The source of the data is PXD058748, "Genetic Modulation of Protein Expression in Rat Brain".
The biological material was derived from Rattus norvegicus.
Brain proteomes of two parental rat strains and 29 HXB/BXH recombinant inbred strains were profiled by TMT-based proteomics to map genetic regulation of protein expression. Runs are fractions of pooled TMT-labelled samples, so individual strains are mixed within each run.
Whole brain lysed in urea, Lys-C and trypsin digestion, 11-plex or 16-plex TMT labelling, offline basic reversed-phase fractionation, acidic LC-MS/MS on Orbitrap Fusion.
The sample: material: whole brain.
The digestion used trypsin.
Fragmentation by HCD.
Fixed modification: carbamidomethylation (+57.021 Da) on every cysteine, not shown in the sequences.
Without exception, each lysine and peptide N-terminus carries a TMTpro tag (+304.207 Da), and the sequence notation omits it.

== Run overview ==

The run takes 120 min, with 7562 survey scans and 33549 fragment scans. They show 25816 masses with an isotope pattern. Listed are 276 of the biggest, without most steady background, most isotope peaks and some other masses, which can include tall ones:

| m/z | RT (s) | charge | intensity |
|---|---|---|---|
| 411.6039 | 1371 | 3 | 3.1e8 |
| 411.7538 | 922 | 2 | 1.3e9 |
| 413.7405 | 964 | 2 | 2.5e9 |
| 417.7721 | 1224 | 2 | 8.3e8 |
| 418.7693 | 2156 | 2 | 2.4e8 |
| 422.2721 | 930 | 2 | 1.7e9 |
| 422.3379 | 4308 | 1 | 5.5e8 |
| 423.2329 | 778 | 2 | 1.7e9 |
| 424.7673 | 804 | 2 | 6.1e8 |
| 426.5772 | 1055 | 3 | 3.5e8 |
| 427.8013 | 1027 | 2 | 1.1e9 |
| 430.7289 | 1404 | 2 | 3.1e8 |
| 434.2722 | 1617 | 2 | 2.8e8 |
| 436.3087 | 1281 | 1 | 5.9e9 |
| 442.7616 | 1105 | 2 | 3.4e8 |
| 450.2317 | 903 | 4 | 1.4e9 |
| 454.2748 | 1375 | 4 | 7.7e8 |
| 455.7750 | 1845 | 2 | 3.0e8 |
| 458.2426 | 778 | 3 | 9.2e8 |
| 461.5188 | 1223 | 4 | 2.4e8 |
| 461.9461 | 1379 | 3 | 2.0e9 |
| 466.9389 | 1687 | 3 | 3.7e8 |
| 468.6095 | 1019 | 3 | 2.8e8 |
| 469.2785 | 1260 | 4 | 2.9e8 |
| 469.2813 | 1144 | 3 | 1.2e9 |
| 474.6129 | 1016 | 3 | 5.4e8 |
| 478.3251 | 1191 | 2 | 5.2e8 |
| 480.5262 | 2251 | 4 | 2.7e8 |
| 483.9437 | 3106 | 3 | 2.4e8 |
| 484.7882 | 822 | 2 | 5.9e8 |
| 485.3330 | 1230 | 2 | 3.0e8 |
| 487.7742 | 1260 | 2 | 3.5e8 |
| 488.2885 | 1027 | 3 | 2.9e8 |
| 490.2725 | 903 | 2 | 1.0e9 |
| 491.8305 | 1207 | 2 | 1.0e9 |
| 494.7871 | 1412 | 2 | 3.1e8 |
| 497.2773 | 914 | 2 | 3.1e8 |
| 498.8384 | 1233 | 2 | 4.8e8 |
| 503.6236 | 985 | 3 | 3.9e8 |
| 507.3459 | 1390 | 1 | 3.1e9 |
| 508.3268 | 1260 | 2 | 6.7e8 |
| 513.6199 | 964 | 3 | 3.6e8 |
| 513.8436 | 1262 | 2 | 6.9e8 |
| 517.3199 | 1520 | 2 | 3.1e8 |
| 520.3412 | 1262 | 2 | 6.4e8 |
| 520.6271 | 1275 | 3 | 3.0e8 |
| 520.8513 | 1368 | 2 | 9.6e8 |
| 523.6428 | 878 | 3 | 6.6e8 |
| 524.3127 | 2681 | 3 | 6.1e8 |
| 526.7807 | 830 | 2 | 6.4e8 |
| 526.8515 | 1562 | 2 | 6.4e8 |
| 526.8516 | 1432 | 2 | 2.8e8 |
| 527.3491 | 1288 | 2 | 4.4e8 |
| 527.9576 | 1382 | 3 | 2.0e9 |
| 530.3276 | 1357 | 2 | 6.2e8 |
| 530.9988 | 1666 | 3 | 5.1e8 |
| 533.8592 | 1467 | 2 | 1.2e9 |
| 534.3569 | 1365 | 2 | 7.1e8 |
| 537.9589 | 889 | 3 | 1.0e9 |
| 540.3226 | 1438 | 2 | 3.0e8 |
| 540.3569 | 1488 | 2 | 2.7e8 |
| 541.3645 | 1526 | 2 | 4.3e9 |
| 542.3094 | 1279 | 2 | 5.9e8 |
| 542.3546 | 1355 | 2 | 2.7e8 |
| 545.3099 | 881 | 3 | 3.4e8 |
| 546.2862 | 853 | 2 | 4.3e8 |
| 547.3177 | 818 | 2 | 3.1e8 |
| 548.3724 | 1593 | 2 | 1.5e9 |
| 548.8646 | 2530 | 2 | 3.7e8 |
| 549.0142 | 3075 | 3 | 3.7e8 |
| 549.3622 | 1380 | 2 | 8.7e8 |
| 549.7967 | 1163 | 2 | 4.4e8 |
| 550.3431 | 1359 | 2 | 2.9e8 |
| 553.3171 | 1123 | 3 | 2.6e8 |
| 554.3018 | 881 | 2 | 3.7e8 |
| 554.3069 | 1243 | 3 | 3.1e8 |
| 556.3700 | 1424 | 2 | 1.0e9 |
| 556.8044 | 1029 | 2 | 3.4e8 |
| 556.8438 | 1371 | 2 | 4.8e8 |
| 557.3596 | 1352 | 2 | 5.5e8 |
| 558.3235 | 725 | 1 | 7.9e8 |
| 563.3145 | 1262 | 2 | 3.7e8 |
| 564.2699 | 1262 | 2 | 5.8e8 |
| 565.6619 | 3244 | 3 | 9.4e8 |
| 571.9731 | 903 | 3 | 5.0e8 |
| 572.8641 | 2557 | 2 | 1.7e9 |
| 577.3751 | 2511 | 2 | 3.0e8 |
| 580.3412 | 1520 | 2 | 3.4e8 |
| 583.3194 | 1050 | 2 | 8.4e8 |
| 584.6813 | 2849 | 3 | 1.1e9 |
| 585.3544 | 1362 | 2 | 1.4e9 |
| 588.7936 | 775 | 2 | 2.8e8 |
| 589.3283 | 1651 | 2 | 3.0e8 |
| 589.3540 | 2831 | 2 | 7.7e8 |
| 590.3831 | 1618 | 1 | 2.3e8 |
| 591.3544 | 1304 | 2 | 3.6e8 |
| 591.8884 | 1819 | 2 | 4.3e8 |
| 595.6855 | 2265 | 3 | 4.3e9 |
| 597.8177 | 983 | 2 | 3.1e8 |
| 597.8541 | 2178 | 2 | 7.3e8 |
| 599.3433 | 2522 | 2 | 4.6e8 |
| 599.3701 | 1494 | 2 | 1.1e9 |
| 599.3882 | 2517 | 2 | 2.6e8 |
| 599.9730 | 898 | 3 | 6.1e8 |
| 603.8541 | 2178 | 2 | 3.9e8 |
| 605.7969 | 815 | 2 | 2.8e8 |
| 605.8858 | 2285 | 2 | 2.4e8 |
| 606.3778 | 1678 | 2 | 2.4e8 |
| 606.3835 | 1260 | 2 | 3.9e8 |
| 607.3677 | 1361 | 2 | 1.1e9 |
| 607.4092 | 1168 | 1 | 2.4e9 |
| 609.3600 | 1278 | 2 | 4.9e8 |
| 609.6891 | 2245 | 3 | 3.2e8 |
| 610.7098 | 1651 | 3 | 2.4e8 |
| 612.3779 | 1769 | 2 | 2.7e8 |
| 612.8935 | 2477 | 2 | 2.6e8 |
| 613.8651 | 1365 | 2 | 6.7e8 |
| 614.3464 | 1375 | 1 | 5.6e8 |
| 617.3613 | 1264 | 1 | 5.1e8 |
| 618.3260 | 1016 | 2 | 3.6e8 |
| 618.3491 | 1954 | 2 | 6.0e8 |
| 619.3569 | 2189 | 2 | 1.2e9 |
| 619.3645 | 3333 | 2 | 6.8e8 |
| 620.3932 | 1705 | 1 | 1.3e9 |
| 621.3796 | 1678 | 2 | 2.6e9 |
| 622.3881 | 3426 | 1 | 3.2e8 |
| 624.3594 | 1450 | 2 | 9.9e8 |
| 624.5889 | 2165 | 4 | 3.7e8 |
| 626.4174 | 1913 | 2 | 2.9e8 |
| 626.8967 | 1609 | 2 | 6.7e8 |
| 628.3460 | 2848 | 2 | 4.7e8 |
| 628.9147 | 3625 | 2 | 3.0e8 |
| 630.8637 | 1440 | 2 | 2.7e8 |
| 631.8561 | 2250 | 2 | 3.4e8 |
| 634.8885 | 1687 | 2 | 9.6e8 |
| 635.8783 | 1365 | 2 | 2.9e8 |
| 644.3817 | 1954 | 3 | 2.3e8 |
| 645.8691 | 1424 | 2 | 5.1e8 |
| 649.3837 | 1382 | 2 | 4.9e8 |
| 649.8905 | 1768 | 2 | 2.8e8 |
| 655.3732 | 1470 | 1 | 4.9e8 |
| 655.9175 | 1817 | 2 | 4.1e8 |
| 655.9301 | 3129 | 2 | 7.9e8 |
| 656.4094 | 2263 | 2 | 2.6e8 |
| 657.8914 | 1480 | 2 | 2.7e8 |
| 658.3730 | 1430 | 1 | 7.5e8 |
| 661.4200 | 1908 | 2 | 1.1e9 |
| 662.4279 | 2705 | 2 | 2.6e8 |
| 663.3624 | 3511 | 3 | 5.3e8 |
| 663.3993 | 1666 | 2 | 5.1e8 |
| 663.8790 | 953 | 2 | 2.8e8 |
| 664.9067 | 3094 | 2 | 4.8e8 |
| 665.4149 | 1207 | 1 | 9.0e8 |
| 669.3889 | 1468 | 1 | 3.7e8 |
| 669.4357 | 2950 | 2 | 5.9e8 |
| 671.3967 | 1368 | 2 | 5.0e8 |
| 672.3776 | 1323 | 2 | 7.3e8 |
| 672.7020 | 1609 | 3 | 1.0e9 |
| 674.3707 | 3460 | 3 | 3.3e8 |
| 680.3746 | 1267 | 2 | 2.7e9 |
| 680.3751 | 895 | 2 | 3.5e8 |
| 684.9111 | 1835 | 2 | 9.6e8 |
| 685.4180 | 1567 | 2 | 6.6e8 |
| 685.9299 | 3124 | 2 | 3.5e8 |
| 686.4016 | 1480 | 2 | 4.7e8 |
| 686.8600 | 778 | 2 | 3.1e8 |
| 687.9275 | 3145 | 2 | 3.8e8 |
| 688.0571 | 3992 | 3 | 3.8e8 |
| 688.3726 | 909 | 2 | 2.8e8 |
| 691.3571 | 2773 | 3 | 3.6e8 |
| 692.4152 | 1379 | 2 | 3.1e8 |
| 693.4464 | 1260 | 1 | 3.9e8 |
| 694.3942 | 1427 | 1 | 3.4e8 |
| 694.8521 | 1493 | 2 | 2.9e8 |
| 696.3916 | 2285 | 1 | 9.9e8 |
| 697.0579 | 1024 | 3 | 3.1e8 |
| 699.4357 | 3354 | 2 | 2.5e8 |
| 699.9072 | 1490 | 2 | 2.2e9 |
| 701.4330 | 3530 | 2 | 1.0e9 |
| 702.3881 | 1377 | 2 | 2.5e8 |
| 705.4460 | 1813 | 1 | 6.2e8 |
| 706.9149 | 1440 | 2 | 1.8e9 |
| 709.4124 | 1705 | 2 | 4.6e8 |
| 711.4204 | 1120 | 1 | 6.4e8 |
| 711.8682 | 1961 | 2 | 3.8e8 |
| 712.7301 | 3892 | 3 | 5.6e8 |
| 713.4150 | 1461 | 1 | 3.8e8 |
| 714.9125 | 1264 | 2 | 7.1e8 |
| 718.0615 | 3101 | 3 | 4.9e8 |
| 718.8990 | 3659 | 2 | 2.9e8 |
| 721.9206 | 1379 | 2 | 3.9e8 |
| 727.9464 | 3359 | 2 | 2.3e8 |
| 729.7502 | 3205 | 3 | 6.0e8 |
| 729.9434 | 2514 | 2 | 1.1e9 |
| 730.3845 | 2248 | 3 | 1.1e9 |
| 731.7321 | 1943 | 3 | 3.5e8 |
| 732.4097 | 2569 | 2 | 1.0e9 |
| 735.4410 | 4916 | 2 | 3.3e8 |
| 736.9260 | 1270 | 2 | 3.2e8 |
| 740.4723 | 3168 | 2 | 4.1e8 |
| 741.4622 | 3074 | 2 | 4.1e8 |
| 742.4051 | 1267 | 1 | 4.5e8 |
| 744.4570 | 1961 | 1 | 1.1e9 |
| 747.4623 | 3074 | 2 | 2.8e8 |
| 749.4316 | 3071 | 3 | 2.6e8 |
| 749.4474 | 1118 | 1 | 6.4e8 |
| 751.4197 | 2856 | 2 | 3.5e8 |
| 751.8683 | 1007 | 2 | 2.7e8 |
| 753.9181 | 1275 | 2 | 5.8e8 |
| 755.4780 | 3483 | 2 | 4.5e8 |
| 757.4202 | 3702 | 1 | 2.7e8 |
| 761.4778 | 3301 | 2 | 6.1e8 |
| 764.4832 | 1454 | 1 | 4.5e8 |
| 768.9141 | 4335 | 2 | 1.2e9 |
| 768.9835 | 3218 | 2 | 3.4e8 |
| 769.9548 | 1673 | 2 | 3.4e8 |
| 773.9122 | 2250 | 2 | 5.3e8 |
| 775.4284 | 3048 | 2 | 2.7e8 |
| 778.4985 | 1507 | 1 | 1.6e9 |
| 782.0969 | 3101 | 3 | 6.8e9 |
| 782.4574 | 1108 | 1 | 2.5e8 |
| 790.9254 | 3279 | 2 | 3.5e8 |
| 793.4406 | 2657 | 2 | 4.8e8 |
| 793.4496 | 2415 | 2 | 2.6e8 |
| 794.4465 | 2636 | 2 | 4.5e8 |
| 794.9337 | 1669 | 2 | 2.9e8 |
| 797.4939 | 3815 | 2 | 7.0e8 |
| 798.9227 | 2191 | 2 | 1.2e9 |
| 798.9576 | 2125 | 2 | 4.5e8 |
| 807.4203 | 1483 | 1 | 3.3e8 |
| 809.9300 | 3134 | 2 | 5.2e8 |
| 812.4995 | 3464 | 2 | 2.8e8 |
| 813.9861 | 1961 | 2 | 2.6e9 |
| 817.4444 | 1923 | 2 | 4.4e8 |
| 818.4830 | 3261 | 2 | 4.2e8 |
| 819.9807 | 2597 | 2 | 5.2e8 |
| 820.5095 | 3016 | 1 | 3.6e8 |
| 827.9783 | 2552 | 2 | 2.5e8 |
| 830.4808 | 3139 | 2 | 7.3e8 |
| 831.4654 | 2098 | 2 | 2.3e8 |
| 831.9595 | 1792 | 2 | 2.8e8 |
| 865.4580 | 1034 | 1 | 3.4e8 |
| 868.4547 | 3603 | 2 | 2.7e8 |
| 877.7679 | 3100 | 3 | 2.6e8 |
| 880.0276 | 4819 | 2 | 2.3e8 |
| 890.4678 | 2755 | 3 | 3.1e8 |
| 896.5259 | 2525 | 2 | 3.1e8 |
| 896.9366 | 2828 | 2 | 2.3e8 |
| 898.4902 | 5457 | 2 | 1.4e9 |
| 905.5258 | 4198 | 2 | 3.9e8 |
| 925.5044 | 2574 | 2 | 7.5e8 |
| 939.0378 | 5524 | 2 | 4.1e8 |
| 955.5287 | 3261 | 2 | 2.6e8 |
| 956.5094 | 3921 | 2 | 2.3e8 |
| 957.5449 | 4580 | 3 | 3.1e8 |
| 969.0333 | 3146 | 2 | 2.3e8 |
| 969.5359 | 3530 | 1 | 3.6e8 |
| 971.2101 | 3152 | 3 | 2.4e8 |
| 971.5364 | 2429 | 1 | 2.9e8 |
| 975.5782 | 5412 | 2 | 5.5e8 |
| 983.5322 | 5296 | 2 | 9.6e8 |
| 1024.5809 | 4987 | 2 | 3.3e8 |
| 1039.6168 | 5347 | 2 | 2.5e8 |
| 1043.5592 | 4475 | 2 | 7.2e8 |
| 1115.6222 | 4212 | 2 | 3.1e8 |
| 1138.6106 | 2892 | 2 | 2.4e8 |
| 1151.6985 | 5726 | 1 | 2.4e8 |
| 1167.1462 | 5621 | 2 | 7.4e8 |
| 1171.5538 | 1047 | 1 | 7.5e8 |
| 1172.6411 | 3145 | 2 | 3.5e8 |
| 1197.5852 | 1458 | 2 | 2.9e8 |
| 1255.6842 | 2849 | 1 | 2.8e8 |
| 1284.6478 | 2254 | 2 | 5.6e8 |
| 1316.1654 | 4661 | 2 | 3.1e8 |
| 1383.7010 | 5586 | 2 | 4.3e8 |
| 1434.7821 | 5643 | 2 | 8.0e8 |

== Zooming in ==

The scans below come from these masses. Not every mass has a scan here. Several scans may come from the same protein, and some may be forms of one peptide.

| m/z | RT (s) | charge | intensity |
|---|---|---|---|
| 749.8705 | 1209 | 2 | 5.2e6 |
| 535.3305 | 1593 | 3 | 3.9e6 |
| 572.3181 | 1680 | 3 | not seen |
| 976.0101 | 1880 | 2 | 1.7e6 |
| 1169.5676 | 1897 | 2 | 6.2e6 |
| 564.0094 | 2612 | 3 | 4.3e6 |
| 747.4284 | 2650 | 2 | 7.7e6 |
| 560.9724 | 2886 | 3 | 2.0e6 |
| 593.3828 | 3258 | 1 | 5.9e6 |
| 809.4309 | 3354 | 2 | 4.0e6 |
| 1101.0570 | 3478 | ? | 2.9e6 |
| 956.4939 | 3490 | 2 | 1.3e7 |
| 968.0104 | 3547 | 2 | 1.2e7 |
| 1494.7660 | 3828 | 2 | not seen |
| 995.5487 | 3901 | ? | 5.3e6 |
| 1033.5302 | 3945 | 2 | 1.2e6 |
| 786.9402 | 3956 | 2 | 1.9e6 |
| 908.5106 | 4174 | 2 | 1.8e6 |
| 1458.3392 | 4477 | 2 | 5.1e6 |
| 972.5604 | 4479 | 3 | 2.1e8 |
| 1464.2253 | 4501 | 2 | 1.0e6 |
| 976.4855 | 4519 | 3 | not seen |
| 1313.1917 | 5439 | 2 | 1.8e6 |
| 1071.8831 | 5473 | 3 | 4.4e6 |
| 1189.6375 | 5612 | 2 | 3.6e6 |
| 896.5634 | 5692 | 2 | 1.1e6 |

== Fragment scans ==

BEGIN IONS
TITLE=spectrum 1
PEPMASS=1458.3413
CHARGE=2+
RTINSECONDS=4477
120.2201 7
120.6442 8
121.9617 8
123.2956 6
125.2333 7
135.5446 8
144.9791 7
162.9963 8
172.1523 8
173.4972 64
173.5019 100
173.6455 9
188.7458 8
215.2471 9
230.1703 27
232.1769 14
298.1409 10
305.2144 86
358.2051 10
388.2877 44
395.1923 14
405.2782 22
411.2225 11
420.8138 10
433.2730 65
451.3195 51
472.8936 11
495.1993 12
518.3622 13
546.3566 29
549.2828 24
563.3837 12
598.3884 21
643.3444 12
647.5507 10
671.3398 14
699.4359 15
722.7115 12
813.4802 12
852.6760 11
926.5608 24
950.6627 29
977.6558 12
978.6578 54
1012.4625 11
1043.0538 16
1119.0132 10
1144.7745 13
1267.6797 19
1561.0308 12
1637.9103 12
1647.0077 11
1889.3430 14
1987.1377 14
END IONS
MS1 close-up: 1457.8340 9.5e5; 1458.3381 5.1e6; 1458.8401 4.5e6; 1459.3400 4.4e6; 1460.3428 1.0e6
Fragment annotation:
451.32 y1
598.39 y2
699.44 y3
813.48 y4
926.56 y5
1267.68 y8
433.27 b1
546.36 b2
978.66 b3
405.28 a1
518.36 a2
950.66 a3
298.14 int. PAE
395.19 int. PPAE
411.22 int. PAEL
671.34 int. PPAELY
305.21 intact tag
Likeliest peptide: QLKPPAELYPEDINTFK 0.99
Protein: MICOS complex subunit MIC60 (Immt, A0A8I6A9C1)

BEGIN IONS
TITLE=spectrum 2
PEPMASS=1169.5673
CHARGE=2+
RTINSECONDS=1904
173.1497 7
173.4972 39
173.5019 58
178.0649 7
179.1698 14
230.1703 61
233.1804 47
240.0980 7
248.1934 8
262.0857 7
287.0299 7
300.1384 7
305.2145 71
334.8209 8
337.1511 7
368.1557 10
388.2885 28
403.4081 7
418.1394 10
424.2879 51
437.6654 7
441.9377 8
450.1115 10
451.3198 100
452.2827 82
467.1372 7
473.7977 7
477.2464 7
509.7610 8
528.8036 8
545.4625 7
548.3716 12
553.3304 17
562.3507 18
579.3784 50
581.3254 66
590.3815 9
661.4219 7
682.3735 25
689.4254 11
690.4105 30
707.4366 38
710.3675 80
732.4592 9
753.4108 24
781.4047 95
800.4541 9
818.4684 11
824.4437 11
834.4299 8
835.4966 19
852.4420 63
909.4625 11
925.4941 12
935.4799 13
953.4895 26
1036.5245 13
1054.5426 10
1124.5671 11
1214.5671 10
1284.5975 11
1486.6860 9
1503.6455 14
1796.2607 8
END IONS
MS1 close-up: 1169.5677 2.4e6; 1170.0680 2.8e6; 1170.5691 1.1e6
Fragment annotation:
451.32 y1
579.38 y2
707.44 y3
835.50 y4
1124.57 y6
1284.60 y7
1486.69 y9
452.28 b1
581.33 b2
710.37 b3
781.40 b4
852.44 b5
953.49 b6
1054.54 b7
1214.57 b8
1503.65 b10
562.35 y2-NH3
689.43 y3-H2O
690.41 y3-NH3
818.47 y4-NH3
834.43 b5-H2O
935.48 b6-H2O
1036.52 b7-H2O
424.29 a1
553.33 a2
682.37 a3
753.41 a4
824.44 a5
925.49 a6
262.09 int. TC
418.14 int. CEQ
450.11 int. CCE
305.21 intact tag
Likeliest peptide: FEEAATTCCEQQQK 0.99
Protein: Afamin (Afm, P36953)

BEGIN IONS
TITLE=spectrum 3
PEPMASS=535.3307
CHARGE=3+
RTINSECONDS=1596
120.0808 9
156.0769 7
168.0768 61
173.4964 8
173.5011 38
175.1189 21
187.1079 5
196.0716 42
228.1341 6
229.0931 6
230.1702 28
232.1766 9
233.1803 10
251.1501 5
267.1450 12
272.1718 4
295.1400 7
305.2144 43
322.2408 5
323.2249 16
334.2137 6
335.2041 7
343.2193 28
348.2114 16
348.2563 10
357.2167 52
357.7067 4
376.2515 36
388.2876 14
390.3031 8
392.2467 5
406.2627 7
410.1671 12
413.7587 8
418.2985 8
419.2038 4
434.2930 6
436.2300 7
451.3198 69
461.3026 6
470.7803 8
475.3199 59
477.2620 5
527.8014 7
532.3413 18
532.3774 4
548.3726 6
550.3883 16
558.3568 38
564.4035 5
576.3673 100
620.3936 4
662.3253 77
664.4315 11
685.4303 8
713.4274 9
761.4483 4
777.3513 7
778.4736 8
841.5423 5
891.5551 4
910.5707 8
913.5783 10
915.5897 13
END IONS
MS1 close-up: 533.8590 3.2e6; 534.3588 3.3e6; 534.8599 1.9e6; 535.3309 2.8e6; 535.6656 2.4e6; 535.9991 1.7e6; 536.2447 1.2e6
Fragment annotation:
451.32 y1
550.39 y2
664.43 y3
778.47 y4
891.56 y5
376.25 b1
475.32 b2
576.37 b3
713.43 b4
357.22 b4++
413.76 b5++
470.78 b6++
527.80 b7++
434.29 y1-NH3
532.38 y2-H2O
761.45 y4-NH3
558.36 b3-H2O
348.21 b4-H2O++
348.26 a1
548.37 a3
685.43 a4
228.13 int. LN
229.09 int. NN
251.15 int. HL
305.21 intact tag
Likeliest peptide: AVTHLNNVK 0.99
Protein: Heterogeneous nuclear ribonucleoprotein L-like (Hnrnpll, A0ABK0M262)

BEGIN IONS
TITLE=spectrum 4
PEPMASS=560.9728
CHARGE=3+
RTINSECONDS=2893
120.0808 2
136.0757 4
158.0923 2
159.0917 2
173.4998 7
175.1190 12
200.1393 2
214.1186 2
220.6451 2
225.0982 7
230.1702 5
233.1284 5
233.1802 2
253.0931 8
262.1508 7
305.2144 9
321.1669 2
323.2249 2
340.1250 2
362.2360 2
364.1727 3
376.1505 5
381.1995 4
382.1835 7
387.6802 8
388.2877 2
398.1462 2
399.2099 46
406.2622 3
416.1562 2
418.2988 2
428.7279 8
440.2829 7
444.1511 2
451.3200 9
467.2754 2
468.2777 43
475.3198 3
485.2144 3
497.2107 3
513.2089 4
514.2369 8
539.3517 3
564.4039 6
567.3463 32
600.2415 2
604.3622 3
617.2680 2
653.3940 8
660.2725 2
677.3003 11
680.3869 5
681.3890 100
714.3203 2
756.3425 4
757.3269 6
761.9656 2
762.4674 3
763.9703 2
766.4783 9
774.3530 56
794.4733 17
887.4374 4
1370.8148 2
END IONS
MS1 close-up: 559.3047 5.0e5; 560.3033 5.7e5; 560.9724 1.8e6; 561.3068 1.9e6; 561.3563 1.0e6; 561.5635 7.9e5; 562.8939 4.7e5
Fragment annotation:
175.12 y1
262.15 y2
399.21 y3
514.24 y4
677.30 y5
774.35 y6
387.68 y6++
887.44 y7
468.28 b1
567.35 b2
681.39 b3
794.47 b4
158.09 y1-NH3
381.20 y3-H2O
382.18 y3-NH3
497.21 y4-NH3
660.27 y5-NH3
756.34 y6-H2O
757.33 y6-NH3
440.28 a1
539.35 a2
653.39 a3
766.48 a4
214.12 int. VN
225.10 int. HS
253.09 int. DH
340.13 int. DHS
376.15 int. PYD
416.16 int. YDH
513.21 int. PYDH
600.24 int. PYDHS
136.08 imm(Y)
305.21 intact tag
Likeliest peptide: YVNILPYDHSR 0.60; YVNLLPYDHSR 0.40
Protein: Receptor-type tyrosine-protein phosphatase alpha (Ptpra, A0ABK0L3A4)

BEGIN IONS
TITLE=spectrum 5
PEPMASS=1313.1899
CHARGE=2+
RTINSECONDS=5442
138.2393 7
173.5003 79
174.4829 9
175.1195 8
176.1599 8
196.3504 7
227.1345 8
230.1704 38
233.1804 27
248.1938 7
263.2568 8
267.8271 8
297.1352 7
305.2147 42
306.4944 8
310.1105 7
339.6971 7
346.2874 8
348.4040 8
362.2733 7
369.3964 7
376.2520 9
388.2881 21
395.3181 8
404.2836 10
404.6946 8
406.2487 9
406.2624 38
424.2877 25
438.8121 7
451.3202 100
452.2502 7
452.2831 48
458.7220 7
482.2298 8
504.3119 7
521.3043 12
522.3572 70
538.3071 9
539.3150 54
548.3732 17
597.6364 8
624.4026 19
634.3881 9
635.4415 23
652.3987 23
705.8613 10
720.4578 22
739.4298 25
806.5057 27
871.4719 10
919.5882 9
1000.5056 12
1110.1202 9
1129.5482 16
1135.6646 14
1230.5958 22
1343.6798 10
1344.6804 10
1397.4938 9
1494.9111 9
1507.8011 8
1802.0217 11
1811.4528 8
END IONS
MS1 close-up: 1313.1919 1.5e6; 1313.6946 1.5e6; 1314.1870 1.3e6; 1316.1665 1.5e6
Fragment annotation:
451.32 y1
522.36 y2
635.44 y3
806.51 y5
919.59 y6
1135.66 y8
452.28 b1
539.32 b2
652.40 b3
739.43 b4
1000.51 b6
1129.55 b7
1230.60 b8
1343.68 b9
521.30 b2-H2O
634.39 b3-H2O
424.29 a1
624.40 a3
305.21 intact tag
1344.68 b9 13C
Likeliest peptide: FSLSCTETLM[Oxidation]SELGNIAK 0.99
Protein: Guanine deaminase (Gda, Q9WTT6)

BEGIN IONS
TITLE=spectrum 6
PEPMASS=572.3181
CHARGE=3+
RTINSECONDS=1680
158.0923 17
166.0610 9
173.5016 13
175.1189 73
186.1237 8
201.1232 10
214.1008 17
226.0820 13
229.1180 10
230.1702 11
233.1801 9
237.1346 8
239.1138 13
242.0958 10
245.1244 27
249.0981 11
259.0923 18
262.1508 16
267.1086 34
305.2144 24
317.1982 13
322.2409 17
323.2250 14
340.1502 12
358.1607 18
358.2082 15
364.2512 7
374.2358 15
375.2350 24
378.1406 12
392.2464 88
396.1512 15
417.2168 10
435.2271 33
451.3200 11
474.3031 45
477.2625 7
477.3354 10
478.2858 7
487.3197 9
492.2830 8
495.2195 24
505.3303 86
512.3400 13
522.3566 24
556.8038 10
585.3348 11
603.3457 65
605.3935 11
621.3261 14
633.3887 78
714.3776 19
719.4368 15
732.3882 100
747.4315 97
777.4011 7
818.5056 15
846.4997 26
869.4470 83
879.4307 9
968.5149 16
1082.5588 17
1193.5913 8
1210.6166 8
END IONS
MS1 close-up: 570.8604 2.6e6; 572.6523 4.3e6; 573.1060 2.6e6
Fragment annotation:
175.12 y1
262.15 y2
375.24 y3
474.30 y4
603.35 y5
732.39 y6
869.45 y7
435.23 y7++
968.51 y8
1082.56 y9
1210.62 y10
392.25 b1
505.33 b2
633.39 b3
747.43 b4
846.50 b5
492.28 b6++
556.80 b7++
621.33 b8++
158.09 y1-NH3
245.12 y2-NH3
358.21 y3-NH3
585.33 y5-H2O
714.38 y6-H2O
1193.59 y10-NH3
487.32 b2-H2O
364.25 a1
477.34 a2
605.39 a3
719.44 a4
818.51 a5
201.12 int. IS
229.12 int. EV
237.13 int. VH
239.11 int. HE-CO
249.10 int. HE-H2O
259.09 int. EE
267.11 int. HE
340.15 int. EEV-H2O
358.16 int. EEV
378.14 int. HEE-H2O
396.15 int. HEE
495.22 int. VHEE
305.21 intact tag
Likeliest peptide: SLQNVHEEVISR 0.99
Protein: Arsenite methyltransferase (As3mt, Q8VHT6)

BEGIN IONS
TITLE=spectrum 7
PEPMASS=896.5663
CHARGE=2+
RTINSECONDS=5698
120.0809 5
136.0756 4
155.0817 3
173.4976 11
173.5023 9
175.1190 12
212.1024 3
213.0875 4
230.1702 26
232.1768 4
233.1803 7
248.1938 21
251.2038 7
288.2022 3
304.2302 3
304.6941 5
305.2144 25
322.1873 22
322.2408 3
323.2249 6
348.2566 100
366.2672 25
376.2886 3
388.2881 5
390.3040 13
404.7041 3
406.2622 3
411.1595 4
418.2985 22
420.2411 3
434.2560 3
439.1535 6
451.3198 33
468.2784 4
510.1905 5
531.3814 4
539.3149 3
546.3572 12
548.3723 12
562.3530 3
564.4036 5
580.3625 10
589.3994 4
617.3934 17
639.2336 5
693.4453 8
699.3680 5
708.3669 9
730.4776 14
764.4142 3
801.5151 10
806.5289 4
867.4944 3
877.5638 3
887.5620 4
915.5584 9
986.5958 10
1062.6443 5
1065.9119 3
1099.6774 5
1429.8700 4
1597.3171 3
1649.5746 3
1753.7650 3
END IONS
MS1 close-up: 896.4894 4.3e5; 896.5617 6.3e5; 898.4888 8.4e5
Fragment annotation:
451.32 y1
580.36 y2
693.45 y3
806.53 y4
877.56 y5
1062.64 y7
418.30 b1
546.36 b2
617.39 b3
730.48 b4
801.52 b5
915.56 b6
986.60 b7
1099.68 b8
562.35 y2-H2O
390.30 a1
589.40 a3
887.56 precursor-H2O++
305.21 intact tag
Likeliest peptide: LQALANALLEK 0.99
Protein: Mitochondrial inner membrane m-AAA protease component paraplegin (Spg7, Q7TT47)

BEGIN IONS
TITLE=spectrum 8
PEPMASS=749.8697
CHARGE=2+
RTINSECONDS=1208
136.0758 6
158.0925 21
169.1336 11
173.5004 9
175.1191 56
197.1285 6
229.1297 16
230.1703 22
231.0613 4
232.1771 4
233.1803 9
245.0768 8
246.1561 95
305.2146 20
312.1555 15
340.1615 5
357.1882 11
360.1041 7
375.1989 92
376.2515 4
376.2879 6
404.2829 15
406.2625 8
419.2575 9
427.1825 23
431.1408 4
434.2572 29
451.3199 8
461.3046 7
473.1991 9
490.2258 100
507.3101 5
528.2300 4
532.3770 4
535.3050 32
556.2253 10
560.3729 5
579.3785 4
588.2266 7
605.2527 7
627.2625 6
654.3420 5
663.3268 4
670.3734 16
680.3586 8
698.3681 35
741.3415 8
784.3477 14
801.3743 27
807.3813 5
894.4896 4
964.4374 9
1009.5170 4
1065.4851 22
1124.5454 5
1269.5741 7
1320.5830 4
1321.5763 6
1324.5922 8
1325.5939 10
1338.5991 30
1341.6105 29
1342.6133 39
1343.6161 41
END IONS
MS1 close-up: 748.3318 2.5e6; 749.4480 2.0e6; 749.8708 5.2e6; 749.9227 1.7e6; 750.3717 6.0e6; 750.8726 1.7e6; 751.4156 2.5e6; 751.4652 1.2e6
Fragment annotation:
175.12 y1
246.16 y2
375.20 y3
490.23 y4
605.25 y5
801.37 y7
964.44 y8
1065.49 y9
434.26 b1
535.31 b2
698.37 b3
894.49 b5
1009.52 b6
1124.55 b7
158.09 y1-NH3
229.13 y2-NH3
357.19 y3-H2O
473.20 y4-NH3
588.23 y5-NH3
784.35 y7-NH3
680.36 b3-H2O
406.26 a1
507.31 a2
670.37 a3
169.13 int. PV-CO
197.13 int. PV
231.06 int. DD
245.08 int. DE
312.16 int. PVD
360.10 int. DDE
427.18 int. PVDD
431.14 int. DDEA
556.23 int. PVDDE
627.26 int. PVDDEA
136.08 imm(Y)
305.21 intact tag
Likeliest peptide: ETYPVDDEAR 0.99
Protein: Serine/threonine-protein kinase LMTK2 (Lmtk2, D3ZBH5)

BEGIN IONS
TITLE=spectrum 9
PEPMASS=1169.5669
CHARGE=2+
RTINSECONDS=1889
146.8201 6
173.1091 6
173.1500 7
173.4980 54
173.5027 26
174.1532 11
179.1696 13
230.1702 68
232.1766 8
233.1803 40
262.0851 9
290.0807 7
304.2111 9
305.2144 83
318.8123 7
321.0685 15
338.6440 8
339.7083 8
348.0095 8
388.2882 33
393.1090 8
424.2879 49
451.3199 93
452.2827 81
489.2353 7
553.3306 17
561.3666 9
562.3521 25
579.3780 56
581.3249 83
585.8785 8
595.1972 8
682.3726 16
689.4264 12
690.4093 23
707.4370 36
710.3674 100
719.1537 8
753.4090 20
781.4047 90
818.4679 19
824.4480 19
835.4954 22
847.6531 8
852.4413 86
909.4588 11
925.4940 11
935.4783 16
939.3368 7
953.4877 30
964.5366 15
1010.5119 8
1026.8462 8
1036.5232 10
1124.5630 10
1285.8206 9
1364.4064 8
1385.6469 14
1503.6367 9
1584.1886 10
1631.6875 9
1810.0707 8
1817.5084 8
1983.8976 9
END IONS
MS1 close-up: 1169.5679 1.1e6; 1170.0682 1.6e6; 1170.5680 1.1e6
Same precursor as scan 2 and at about the same time. Recurring here: scan 2's b5, b6, b10, y1, y2, y3, y4 and y6.
Fragment annotation:
451.32 y1
579.38 y2
707.44 y3
835.50 y4
964.54 y5
1124.56 y6
1385.65 y8
452.28 b1
581.32 b2
710.37 b3
781.40 b4
852.44 b5
953.49 b6
1503.64 b10
1631.69 b11
561.37 y2-H2O
562.35 y2-NH3
689.43 y3-H2O
690.41 y3-NH3
818.47 y4-NH3
935.48 b6-H2O
1036.52 b7-H2O
424.29 a1
553.33 a2
682.37 a3
753.41 a4
824.45 a5
925.49 a6
262.09 int. TC
290.08 int. CE
321.07 int. CC
305.21 intact tag
Likeliest peptide: FEEAATTCCEQQQK 0.99
Protein: Afamin (Afm, P36953)

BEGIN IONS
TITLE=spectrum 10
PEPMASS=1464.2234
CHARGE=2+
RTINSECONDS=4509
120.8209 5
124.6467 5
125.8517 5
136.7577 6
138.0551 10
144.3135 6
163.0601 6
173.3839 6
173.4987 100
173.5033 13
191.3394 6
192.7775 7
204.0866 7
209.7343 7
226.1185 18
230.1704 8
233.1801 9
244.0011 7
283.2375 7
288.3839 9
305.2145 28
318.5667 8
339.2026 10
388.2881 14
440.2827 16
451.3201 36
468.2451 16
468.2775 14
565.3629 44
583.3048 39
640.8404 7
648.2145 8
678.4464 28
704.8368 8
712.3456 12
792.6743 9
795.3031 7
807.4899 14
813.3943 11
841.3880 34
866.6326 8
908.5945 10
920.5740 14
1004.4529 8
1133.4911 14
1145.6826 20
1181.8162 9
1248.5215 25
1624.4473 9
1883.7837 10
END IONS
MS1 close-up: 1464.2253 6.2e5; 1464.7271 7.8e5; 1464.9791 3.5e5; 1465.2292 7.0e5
Fragment annotation:
451.32 y1
565.36 y2
678.45 y3
807.49 y4
920.57 y5
1145.68 y7
468.28 b1
583.30 b2
712.35 b3
841.39 b4
1004.45 b5
1133.49 b6
1248.52 b7
440.28 a1
813.39 a4
226.12 int. PQ
339.20 int. PQI
468.25 int. PQIE
305.21 intact tag
Likeliest peptide: YDEEYEDVSGSGFPQIEINK 0.99
Protein: DnaJ homolog subfamily C member 11 (Dnajc11, A6IUF7)

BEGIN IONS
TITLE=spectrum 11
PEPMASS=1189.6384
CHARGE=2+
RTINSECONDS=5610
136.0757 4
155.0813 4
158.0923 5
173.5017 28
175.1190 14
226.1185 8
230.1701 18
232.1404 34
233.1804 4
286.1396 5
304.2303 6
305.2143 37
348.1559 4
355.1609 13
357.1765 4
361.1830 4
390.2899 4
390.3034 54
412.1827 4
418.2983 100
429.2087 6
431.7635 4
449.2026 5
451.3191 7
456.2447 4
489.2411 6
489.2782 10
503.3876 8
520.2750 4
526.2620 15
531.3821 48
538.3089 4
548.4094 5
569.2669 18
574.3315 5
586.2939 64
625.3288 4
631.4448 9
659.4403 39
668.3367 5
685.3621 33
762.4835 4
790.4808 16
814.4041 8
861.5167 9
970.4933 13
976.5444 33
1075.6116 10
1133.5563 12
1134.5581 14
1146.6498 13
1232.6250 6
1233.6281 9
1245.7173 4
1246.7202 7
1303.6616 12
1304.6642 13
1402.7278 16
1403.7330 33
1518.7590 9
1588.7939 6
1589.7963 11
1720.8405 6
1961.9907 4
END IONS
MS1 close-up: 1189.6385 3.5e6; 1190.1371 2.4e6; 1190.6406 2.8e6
Fragment annotation:
175.12 y1
232.14 y2
361.18 y3
489.24 y5
586.29 y6
685.36 y7
814.40 y8
970.49 y10
1133.56 y11
1232.63 y12
1303.66 y13
1402.73 y14
1588.79 y16
418.30 b1
531.38 b2
659.44 b3
790.48 b4
861.52 b5
976.54 b6
1075.61 b7
1146.65 b8
1245.72 b9
158.09 y1-NH3
569.27 y6-NH3
668.34 y7-NH3
390.30 a1
503.39 a2
631.44 a3
762.48 a4
155.08 int. PG
226.12 int. PGA
286.14 int. ADV
355.16 int. PGAE
357.18 int. ADVA
412.18 int. PGAEG
449.20 int. YGVE
136.08 imm(Y)
305.21 intact tag
1134.56 y11 13C
1233.63 y12 13C
1304.66 y13 13C
1589.80 y16 13C
Likeliest peptide: LLQMADVAVYGVEVPGAEGR 0.99
Protein: Arachidonate--CoA ligase (Slc27a4, A6JTS4)

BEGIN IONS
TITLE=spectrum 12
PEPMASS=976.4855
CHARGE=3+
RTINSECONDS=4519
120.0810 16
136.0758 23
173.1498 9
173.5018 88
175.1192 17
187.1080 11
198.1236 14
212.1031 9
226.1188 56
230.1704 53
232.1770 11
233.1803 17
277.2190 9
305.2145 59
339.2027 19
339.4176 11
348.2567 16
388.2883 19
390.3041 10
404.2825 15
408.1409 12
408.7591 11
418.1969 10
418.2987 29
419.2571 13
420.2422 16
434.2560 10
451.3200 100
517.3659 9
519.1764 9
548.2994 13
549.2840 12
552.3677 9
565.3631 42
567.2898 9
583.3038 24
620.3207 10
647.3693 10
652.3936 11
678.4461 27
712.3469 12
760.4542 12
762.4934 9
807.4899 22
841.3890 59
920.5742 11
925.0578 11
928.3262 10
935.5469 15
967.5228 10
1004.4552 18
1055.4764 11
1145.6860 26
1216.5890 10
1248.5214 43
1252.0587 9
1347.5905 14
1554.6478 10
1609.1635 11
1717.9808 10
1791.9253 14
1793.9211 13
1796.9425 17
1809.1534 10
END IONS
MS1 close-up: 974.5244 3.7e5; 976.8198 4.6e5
The same neutral mass as scan 10, at another charge and at about the same time. Recurring here: that scan's b5, b7, y1, y2, y3, y4, y5 and y7.
Fragment annotation:
451.32 y1
565.36 y2
678.45 y3
807.49 y4
920.57 y5
1145.69 y7
583.30 b2
712.35 b3
841.39 b4
1004.46 b5
1248.52 b7
1347.59 b8
339.20 int. PQI
408.14 int. YED
120.08 imm(F)
136.08 imm(Y)
305.21 intact tag
Likeliest peptide: YDEEYEDVSGSGFPQIEINK 0.98
Protein: DnaJ homolog subfamily C member 11 (Dnajc11, A6IUF7)

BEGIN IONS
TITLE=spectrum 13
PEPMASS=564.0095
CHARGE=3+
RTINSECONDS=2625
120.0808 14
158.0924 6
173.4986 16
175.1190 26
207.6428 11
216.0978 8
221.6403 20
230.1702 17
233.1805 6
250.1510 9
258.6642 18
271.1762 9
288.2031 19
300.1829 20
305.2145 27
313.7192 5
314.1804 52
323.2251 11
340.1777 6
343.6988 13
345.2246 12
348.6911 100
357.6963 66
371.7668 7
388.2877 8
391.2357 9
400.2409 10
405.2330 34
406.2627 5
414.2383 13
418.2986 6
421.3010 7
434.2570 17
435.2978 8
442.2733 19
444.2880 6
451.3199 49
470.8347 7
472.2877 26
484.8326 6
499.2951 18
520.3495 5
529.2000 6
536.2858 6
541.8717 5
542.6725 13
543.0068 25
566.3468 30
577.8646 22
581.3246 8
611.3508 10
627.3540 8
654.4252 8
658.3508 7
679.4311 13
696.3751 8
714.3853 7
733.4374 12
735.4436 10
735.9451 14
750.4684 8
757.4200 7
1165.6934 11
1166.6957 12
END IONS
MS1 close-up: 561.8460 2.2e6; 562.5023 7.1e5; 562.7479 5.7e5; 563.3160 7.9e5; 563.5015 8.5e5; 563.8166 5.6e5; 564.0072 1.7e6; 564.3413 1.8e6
Fragment annotation:
451.32 y1
566.35 y2
679.43 y3
750.47 y4
442.27 b1
221.64 b1++
499.30 b2
250.15 b2++
627.35 b3
314.18 b3++
714.39 b4
357.70 b4++
414.24 b5++
733.44 y4-NH3
696.38 b4-H2O
348.69 b4-H2O++
405.23 b5-H2O++
611.35 b9-H2O++
216.10 int. QS
305.21 intact tag
Likeliest peptide: HGQSLLALDK 0.99
Protein: Actin binding LIM protein family, member 3 (Ablim3, A0ABK0M3S5)

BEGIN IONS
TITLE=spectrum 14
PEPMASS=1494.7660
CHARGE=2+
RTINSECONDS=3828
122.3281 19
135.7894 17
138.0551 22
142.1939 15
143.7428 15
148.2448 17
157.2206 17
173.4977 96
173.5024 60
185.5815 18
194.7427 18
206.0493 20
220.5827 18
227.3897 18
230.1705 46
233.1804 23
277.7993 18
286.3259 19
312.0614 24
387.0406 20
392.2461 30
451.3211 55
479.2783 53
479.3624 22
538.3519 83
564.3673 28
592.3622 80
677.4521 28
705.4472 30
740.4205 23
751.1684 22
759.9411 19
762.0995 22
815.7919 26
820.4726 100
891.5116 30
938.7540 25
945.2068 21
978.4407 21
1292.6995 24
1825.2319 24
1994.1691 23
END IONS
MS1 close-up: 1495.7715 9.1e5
Fragment annotation:
451.32 y1
538.35 y2
1292.70 y9
392.25 b1
479.28 b2
592.36 b3
705.45 b4
820.47 b5
891.51 b6
564.37 a3
677.45 a4
Likeliest peptide: SSLLDAQGDFQETPVDQDTVSK 0.90
Protein: SANT and BTB domain regulator of class switch recombination (Sanbr, A1A5R8)

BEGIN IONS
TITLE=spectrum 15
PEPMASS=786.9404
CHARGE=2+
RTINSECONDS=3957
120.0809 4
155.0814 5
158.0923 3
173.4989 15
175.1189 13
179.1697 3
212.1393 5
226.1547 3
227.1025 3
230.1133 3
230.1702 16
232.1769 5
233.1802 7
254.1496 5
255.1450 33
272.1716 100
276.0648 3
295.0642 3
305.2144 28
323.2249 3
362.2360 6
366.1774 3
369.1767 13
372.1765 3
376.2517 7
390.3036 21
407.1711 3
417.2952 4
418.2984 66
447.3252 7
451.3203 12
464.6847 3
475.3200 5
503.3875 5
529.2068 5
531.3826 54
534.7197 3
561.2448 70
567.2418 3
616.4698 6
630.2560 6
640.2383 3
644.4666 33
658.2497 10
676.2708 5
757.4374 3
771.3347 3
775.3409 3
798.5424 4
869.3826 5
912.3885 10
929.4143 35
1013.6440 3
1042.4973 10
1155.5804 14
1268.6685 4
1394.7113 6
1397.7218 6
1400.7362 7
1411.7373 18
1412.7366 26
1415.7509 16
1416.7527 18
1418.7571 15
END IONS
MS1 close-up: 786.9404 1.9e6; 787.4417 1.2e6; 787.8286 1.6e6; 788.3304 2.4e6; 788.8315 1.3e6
Fragment annotation:
175.12 y1
272.17 y2
561.24 y4
676.27 y5
775.34 y6
929.41 y8
1042.50 y9
1155.58 y10
418.30 b1
531.38 b2
644.47 b3
798.54 b5
158.09 y1-NH3
255.15 y2-NH3
912.39 y8-NH3
390.30 a1
503.39 a2
616.47 a3
155.08 int. PG
227.10 int. EP
254.15 int. PGV
276.06 int. DC
369.18 int. PGVD
529.21 int. PGVDC
658.25 int. PGVDCE
305.21 intact tag
Likeliest peptide: LLLPGVDCEPR 0.99
Protein: Ankyrin repeat- and BTB/POZ domain-containing protein 3 (Abtb3, D4AC89)

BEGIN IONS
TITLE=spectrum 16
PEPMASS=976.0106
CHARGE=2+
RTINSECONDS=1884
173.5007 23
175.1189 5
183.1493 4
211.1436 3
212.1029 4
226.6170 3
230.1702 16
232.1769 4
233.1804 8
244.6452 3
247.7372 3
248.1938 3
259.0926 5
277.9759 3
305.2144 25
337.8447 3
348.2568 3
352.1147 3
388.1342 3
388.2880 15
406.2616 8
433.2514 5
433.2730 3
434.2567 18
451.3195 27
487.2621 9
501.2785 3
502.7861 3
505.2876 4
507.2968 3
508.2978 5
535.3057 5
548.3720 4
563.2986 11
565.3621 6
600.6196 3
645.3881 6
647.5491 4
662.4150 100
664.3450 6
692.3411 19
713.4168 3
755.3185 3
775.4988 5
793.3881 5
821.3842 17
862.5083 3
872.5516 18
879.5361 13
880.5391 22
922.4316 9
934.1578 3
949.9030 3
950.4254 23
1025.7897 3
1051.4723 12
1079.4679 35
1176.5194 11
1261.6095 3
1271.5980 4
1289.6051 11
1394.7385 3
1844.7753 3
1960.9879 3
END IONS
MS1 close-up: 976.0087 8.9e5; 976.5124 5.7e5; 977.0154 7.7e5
Fragment annotation:
451.32 y1
565.36 y2
662.42 y3
775.50 y4
872.55 y5
434.26 b1
563.30 b2
692.34 b3
821.38 b4
950.43 b5
1079.47 b6
1176.52 b7
1289.61 b8
645.39 y3-NH3
1271.60 b8-H2O
406.26 a1
535.31 a2
664.35 a3
793.39 a4
922.43 a5
1051.47 a6
1261.61 a8
183.15 int. PL-CO
211.14 int. PL
212.10 int. PN
259.09 int. EE
388.13 int. EEE
305.21 intact tag
Likeliest peptide: EEEEEEPLPNK 0.99
Protein: Anthrax toxin receptor (Antxr2, A0A8I5ZVI5)

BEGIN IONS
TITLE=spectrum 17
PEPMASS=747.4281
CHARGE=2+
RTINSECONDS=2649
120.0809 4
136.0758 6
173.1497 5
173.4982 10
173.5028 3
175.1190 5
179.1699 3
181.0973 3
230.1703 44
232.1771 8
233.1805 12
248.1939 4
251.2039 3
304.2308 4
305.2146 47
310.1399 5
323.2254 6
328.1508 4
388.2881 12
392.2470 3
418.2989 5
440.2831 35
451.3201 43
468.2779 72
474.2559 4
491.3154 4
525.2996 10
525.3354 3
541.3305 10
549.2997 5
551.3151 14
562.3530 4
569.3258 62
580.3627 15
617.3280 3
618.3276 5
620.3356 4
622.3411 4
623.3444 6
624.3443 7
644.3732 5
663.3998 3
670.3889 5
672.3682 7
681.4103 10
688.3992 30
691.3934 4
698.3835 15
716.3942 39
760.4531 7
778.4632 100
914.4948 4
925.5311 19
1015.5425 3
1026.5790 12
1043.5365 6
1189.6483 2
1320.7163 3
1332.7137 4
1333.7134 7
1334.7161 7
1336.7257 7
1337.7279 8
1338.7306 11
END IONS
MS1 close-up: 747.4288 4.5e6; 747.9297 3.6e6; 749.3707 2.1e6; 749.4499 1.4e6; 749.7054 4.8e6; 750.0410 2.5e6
Fragment annotation:
451.32 y1
580.36 y2
681.41 y3
778.46 y4
925.53 y5
1026.58 y6
468.28 b1
569.33 b2
716.39 b3
914.49 b5
1043.54 b6
562.35 y2-H2O
663.40 y3-H2O
760.45 y4-H2O
551.32 b2-H2O
698.38 b3-H2O
440.28 a1
541.33 a2
688.40 a3
1015.54 a6
310.14 int. PTE-H2O
328.15 int. PTE
120.08 imm(F)
136.08 imm(Y)
305.21 intact tag
Likeliest peptide: YTFPTEK 0.99
Protein: Guanine deaminase (Gda, Q9WTT6)

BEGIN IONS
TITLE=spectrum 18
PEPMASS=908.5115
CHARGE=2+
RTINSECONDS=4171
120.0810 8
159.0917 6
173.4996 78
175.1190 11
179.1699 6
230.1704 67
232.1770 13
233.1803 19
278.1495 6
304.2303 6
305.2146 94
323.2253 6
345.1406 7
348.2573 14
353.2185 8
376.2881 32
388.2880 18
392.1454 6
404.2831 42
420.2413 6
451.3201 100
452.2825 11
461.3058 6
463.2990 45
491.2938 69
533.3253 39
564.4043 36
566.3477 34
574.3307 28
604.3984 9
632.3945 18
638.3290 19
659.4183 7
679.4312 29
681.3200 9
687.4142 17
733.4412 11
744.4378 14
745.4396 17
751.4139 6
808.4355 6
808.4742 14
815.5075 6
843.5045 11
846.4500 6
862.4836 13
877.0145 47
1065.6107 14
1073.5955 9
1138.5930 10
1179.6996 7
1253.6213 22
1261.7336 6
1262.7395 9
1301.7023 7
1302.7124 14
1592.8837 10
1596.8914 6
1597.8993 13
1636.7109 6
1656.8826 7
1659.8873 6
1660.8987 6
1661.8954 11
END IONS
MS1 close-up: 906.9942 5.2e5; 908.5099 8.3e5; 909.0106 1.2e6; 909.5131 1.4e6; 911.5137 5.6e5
Fragment annotation:
451.32 y1
566.35 y2
679.43 y3
808.47 y4
1065.61 y7
491.29 b1
638.33 b2
751.41 b3
808.44 b4
1261.73 y9-CH4SO
574.33 b2-CH4SO
687.41 b3-CH4SO
744.44 b4-CH4SO
843.50 b5-CH4SO
1073.60 b7-CH4SO
1301.70 b9-CH4SO
463.30 a1
159.09 imm(W)
305.21 intact tag
1262.74 y9-CH4SO 13C
Likeliest peptide: WM[Oxidation]IGVTEIDK 0.99
Protein: 1-acyl-sn-glycerol-3-phosphate acyltransferase delta (Agpat4, Q924S1)
Probable second peptide in the scan: VEVTEFEDIK (2+), giving b2 533.33, y2 564.40, b3 632.39, b4 733.44, b5 862.48, b7 1138.59, b8 1253.62

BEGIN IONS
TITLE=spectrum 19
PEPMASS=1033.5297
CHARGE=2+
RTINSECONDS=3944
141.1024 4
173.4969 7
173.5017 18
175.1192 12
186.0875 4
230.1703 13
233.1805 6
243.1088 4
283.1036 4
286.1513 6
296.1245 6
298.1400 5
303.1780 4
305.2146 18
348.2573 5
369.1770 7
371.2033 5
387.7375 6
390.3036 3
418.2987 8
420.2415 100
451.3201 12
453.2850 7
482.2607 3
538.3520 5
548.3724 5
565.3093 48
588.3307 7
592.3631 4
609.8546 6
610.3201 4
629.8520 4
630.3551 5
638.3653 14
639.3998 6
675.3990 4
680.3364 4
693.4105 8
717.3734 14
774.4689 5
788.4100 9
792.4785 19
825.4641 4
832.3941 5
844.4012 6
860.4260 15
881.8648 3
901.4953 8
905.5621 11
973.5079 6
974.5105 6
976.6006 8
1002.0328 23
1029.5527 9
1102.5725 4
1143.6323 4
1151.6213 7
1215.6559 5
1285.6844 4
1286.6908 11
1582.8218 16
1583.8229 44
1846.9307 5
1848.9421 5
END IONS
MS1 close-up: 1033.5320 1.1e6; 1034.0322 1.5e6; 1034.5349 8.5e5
Fragment annotation:
175.12 y1
303.18 y2
565.31 y4
680.34 y5
420.24 b1
588.33 b3
717.37 b4
788.41 b5
901.50 b6
1029.55 b7
286.15 y2-NH3
860.43 y7-CH4SO
973.51 y8-CH4SO
1285.68 y11-CH4SO
1582.82 y14-CH4SO
298.14 int. PAE
369.18 int. PAEA
482.26 int. PAEAL
610.32 int. PAEALQ
305.21 intact tag
974.51 y8-CH4SO 13C
Likeliest peptide: DPAEALQLPM[Oxidation]DYVQR 0.99
Protein: Phenylalanine--tRNA ligase alpha subunit (Farsa, Q505J8)

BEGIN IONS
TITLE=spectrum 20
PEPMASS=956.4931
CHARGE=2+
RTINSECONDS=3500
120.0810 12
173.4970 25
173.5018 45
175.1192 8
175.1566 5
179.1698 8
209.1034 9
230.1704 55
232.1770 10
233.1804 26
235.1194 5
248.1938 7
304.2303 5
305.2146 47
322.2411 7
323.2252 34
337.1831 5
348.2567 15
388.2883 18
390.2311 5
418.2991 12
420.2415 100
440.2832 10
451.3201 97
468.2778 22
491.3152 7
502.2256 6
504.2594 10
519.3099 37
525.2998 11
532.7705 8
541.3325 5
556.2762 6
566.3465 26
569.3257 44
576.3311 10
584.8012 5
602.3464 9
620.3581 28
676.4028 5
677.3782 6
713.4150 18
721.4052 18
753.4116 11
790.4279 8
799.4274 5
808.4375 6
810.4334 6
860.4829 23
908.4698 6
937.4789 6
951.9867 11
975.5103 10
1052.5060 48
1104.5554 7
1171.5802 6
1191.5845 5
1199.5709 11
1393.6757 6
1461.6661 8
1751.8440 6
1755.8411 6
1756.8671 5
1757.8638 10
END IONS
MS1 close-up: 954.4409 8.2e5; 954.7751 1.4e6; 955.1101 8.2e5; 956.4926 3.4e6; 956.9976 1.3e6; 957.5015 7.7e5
Fragment annotation:
451.32 y1
566.35 y2
713.42 y3
860.48 y4
975.51 y5
1104.56 y6
1191.58 y7
1393.68 y9
420.24 b1
519.31 b2
620.36 b3
721.41 b4
808.44 b5
937.48 b6
1052.51 b7
1199.57 b8
1461.67 b10
602.35 b3-H2O
790.43 b5-H2O
491.32 a2
1171.58 a8
120.08 imm(F)
305.21 intact tag
Likeliest peptide: DVTTSEDFFDK 0.99
Protein: Vacuolar protein sorting-associated protein 33A (Vps33a, Q63615)

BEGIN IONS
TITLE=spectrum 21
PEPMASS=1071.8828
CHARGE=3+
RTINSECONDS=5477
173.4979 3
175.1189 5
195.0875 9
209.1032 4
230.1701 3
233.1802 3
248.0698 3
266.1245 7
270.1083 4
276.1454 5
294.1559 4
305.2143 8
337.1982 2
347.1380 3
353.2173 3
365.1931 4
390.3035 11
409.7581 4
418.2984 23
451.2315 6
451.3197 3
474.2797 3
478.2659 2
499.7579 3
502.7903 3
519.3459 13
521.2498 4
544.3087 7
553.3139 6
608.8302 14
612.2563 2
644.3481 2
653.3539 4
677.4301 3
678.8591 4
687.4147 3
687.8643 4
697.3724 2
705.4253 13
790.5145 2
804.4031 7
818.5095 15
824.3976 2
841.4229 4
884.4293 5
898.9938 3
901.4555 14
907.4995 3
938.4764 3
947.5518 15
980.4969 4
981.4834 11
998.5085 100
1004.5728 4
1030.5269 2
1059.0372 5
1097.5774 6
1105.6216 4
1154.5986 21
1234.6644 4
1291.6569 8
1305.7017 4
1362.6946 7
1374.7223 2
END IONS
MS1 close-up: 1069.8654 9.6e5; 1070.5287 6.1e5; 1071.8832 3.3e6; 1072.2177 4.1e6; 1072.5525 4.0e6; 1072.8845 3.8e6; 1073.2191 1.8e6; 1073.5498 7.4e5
Fragment annotation:
175.12 y1
521.25 y4
804.40 y7
901.46 y8
451.23 y8++
998.51 y9
499.76 y9++
1097.58 y10
1154.60 y11
1291.66 y12
1362.69 y13
418.30 b1
519.35 b2
705.43 b3
818.51 b4
947.55 b5
1004.57 b6
1105.62 b7
1234.66 b8
1305.70 b9
1030.53 b16++
1059.04 b17++
884.43 y8-NH3
980.50 y9-H2O
981.48 y9-NH3
687.41 b3-H2O
1374.72 b10-H2O
390.30 a1
677.43 a3
790.51 a4
195.09 int. HG
209.10 int. AH
248.07 int. SC
266.12 int. AHG
294.16 int. HGV
347.14 int. SCV
365.19 int. VAHG
478.27 int. PPPSV
305.21 intact tag
Likeliest peptide: ITWLEGTEASLSCVAHGVPPPSVSCVR 0.99
Protein: Intercellular adhesion molecule 5 (Icam5, D4A435)

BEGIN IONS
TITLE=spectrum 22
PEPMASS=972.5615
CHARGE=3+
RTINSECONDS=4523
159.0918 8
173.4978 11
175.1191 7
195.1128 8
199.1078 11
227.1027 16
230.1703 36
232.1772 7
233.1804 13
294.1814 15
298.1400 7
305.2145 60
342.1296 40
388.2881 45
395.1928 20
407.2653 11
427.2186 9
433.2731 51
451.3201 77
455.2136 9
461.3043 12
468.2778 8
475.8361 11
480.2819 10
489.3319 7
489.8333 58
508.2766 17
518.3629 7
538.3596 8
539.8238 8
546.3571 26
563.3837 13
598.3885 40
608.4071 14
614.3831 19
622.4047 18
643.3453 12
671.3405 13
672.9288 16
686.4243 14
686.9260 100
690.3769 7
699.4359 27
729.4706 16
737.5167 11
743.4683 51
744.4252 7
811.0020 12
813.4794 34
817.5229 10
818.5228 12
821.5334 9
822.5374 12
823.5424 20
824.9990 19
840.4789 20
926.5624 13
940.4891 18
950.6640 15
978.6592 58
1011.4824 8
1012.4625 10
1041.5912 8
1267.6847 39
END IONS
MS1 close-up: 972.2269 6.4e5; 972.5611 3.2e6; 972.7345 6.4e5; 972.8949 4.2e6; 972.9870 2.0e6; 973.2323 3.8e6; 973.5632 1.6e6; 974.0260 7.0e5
The same neutral mass as scan 1, in a different charge state. Recurring here: that scan's b2, b3, y1, y2, y3, y4, y5 and y8.
Fragment annotation:
451.32 y1
598.39 y2
699.44 y3
813.48 y4
926.56 y5
1041.59 y6
1267.68 y8
433.27 b1
546.36 b2
978.66 b3
489.83 b3++
538.36 b4++
622.40 b6++
686.93 b7++
743.47 b8++
825.00 b9++
518.36 a2
950.66 a3
195.11 int. PP
199.11 int. PE-CO
227.10 int. PE
298.14 int. PAE
342.13 int. PED
395.19 int. PPAE
455.21 int. PEDI
508.28 int. PPAEL
671.34 int. PPAELY
305.21 intact tag
Likeliest peptide: QLKPPAELYPEDINTFK 0.99
Protein: MICOS complex subunit MIC60 (Immt, A0A8I6A9C1)

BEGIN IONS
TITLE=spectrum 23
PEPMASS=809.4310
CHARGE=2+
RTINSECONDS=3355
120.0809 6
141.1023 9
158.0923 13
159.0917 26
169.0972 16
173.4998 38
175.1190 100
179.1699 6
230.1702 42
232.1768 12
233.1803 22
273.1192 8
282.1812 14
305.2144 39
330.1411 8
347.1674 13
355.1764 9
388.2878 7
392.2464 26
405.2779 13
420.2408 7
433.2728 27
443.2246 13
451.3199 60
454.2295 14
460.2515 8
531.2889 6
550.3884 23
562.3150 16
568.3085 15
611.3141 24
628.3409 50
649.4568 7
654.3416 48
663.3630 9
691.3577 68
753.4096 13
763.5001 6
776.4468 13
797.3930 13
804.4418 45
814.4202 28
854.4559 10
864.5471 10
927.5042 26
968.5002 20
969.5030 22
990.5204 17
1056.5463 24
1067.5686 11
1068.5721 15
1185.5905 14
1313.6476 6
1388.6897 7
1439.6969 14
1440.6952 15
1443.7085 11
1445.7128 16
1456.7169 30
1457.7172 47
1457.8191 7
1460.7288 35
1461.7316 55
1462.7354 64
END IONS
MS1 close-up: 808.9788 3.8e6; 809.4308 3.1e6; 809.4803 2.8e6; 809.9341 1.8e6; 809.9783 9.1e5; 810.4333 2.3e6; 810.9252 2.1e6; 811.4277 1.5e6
Fragment annotation:
175.12 y1
347.17 y3
460.25 y4
531.29 y5
628.34 y6
814.42 y7
927.50 y8
1056.55 y9
1185.59 y10
433.27 b1
562.32 b2
691.36 b3
804.44 b4
990.52 b5
158.09 y1-NH3
273.12 y2-NH3
330.14 y3-NH3
443.22 y4-NH3
611.31 y6-NH3
797.39 y7-NH3
405.28 a1
663.36 a3
776.45 a4
141.10 int. PA-CO
169.10 int. PA
282.18 int. PAL
355.18 int. WPA
454.23 int. PALGD
159.09 imm(W)
305.21 intact tag
Likeliest peptide: QEEIWPALGDR 0.99
Protein: Huntingtin (Htt, P51111)

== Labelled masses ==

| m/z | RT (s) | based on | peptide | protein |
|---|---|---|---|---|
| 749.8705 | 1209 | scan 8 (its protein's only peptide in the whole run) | ETYPVDDEAR | Lmtk2 (rests on one peptide) |
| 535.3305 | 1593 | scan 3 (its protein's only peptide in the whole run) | AVTHLNNVK | Hnrnpll (rests on one peptide) |
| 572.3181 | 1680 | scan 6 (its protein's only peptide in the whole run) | SLQNVHEEVISR | As3mt (rests on one peptide) |
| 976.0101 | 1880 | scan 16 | EEEEEEPLPNK | Antxr2 |
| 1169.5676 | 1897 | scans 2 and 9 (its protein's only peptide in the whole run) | FEEAATTCCEQQQK | Afm (rests on one peptide) |
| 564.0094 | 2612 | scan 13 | HGQSLLALDK | Ablim3 |
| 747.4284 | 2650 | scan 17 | YTFPTEK | Gda |
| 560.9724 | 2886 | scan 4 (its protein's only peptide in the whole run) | YVNILPYDHSR (I or L uncertain) | Ptpra (rests on one peptide) |
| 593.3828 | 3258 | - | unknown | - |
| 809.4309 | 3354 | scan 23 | QEEIWPALGDR | Htt |
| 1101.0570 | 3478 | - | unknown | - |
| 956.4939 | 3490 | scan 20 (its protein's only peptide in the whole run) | DVTTSEDFFDK | Vps33a (rests on one peptide) |
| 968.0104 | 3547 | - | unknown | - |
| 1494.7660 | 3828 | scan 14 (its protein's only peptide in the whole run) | SSLLDAQGDFQETPVDQDTVSK | Sanbr (rests on one peptide) |
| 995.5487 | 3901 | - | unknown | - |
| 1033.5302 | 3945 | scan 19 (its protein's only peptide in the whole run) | DPAEALQLPM[Oxidation]DYVQR | Farsa (rests on one peptide) |
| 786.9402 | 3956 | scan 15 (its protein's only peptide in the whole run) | LLLPGVDCEPR | Abtb3 (rests on one peptide) |
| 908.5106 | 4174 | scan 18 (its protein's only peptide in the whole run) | WM[Oxidation]IGVTEIDK | Agpat4 (rests on one peptide) |
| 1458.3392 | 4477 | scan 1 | QLKPPAELYPEDINTFK | Immt |
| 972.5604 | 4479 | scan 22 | QLKPPAELYPEDINTFK | Immt |
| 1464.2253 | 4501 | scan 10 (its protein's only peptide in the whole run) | YDEEYEDVSGSGFPQIEINK | Dnajc11 (rests on one peptide) |
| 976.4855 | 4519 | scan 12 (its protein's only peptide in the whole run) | YDEEYEDVSGSGFPQIEINK | Dnajc11 (rests on one peptide) |
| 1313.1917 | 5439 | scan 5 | FSLSCTETLM[Oxidation]SELGNIAK | Gda |
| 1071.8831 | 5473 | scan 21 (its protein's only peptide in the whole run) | ITWLEGTEASLSCVAHGVPPPSVSCVR | Icam5 (rests on one peptide) |
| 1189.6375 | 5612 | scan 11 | LLQMADVAVYGVEVPGAEGR | Slc27a4 |
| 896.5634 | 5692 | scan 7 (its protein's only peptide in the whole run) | LQALANALLEK | Spg7 (rests on one peptide) |

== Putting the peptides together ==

- Scans 5 and 17: 2 peptides of Guanine deaminase (Gda, Q9WTT6). These scans cover residues 106-112 and 214-231 of its 454 residues.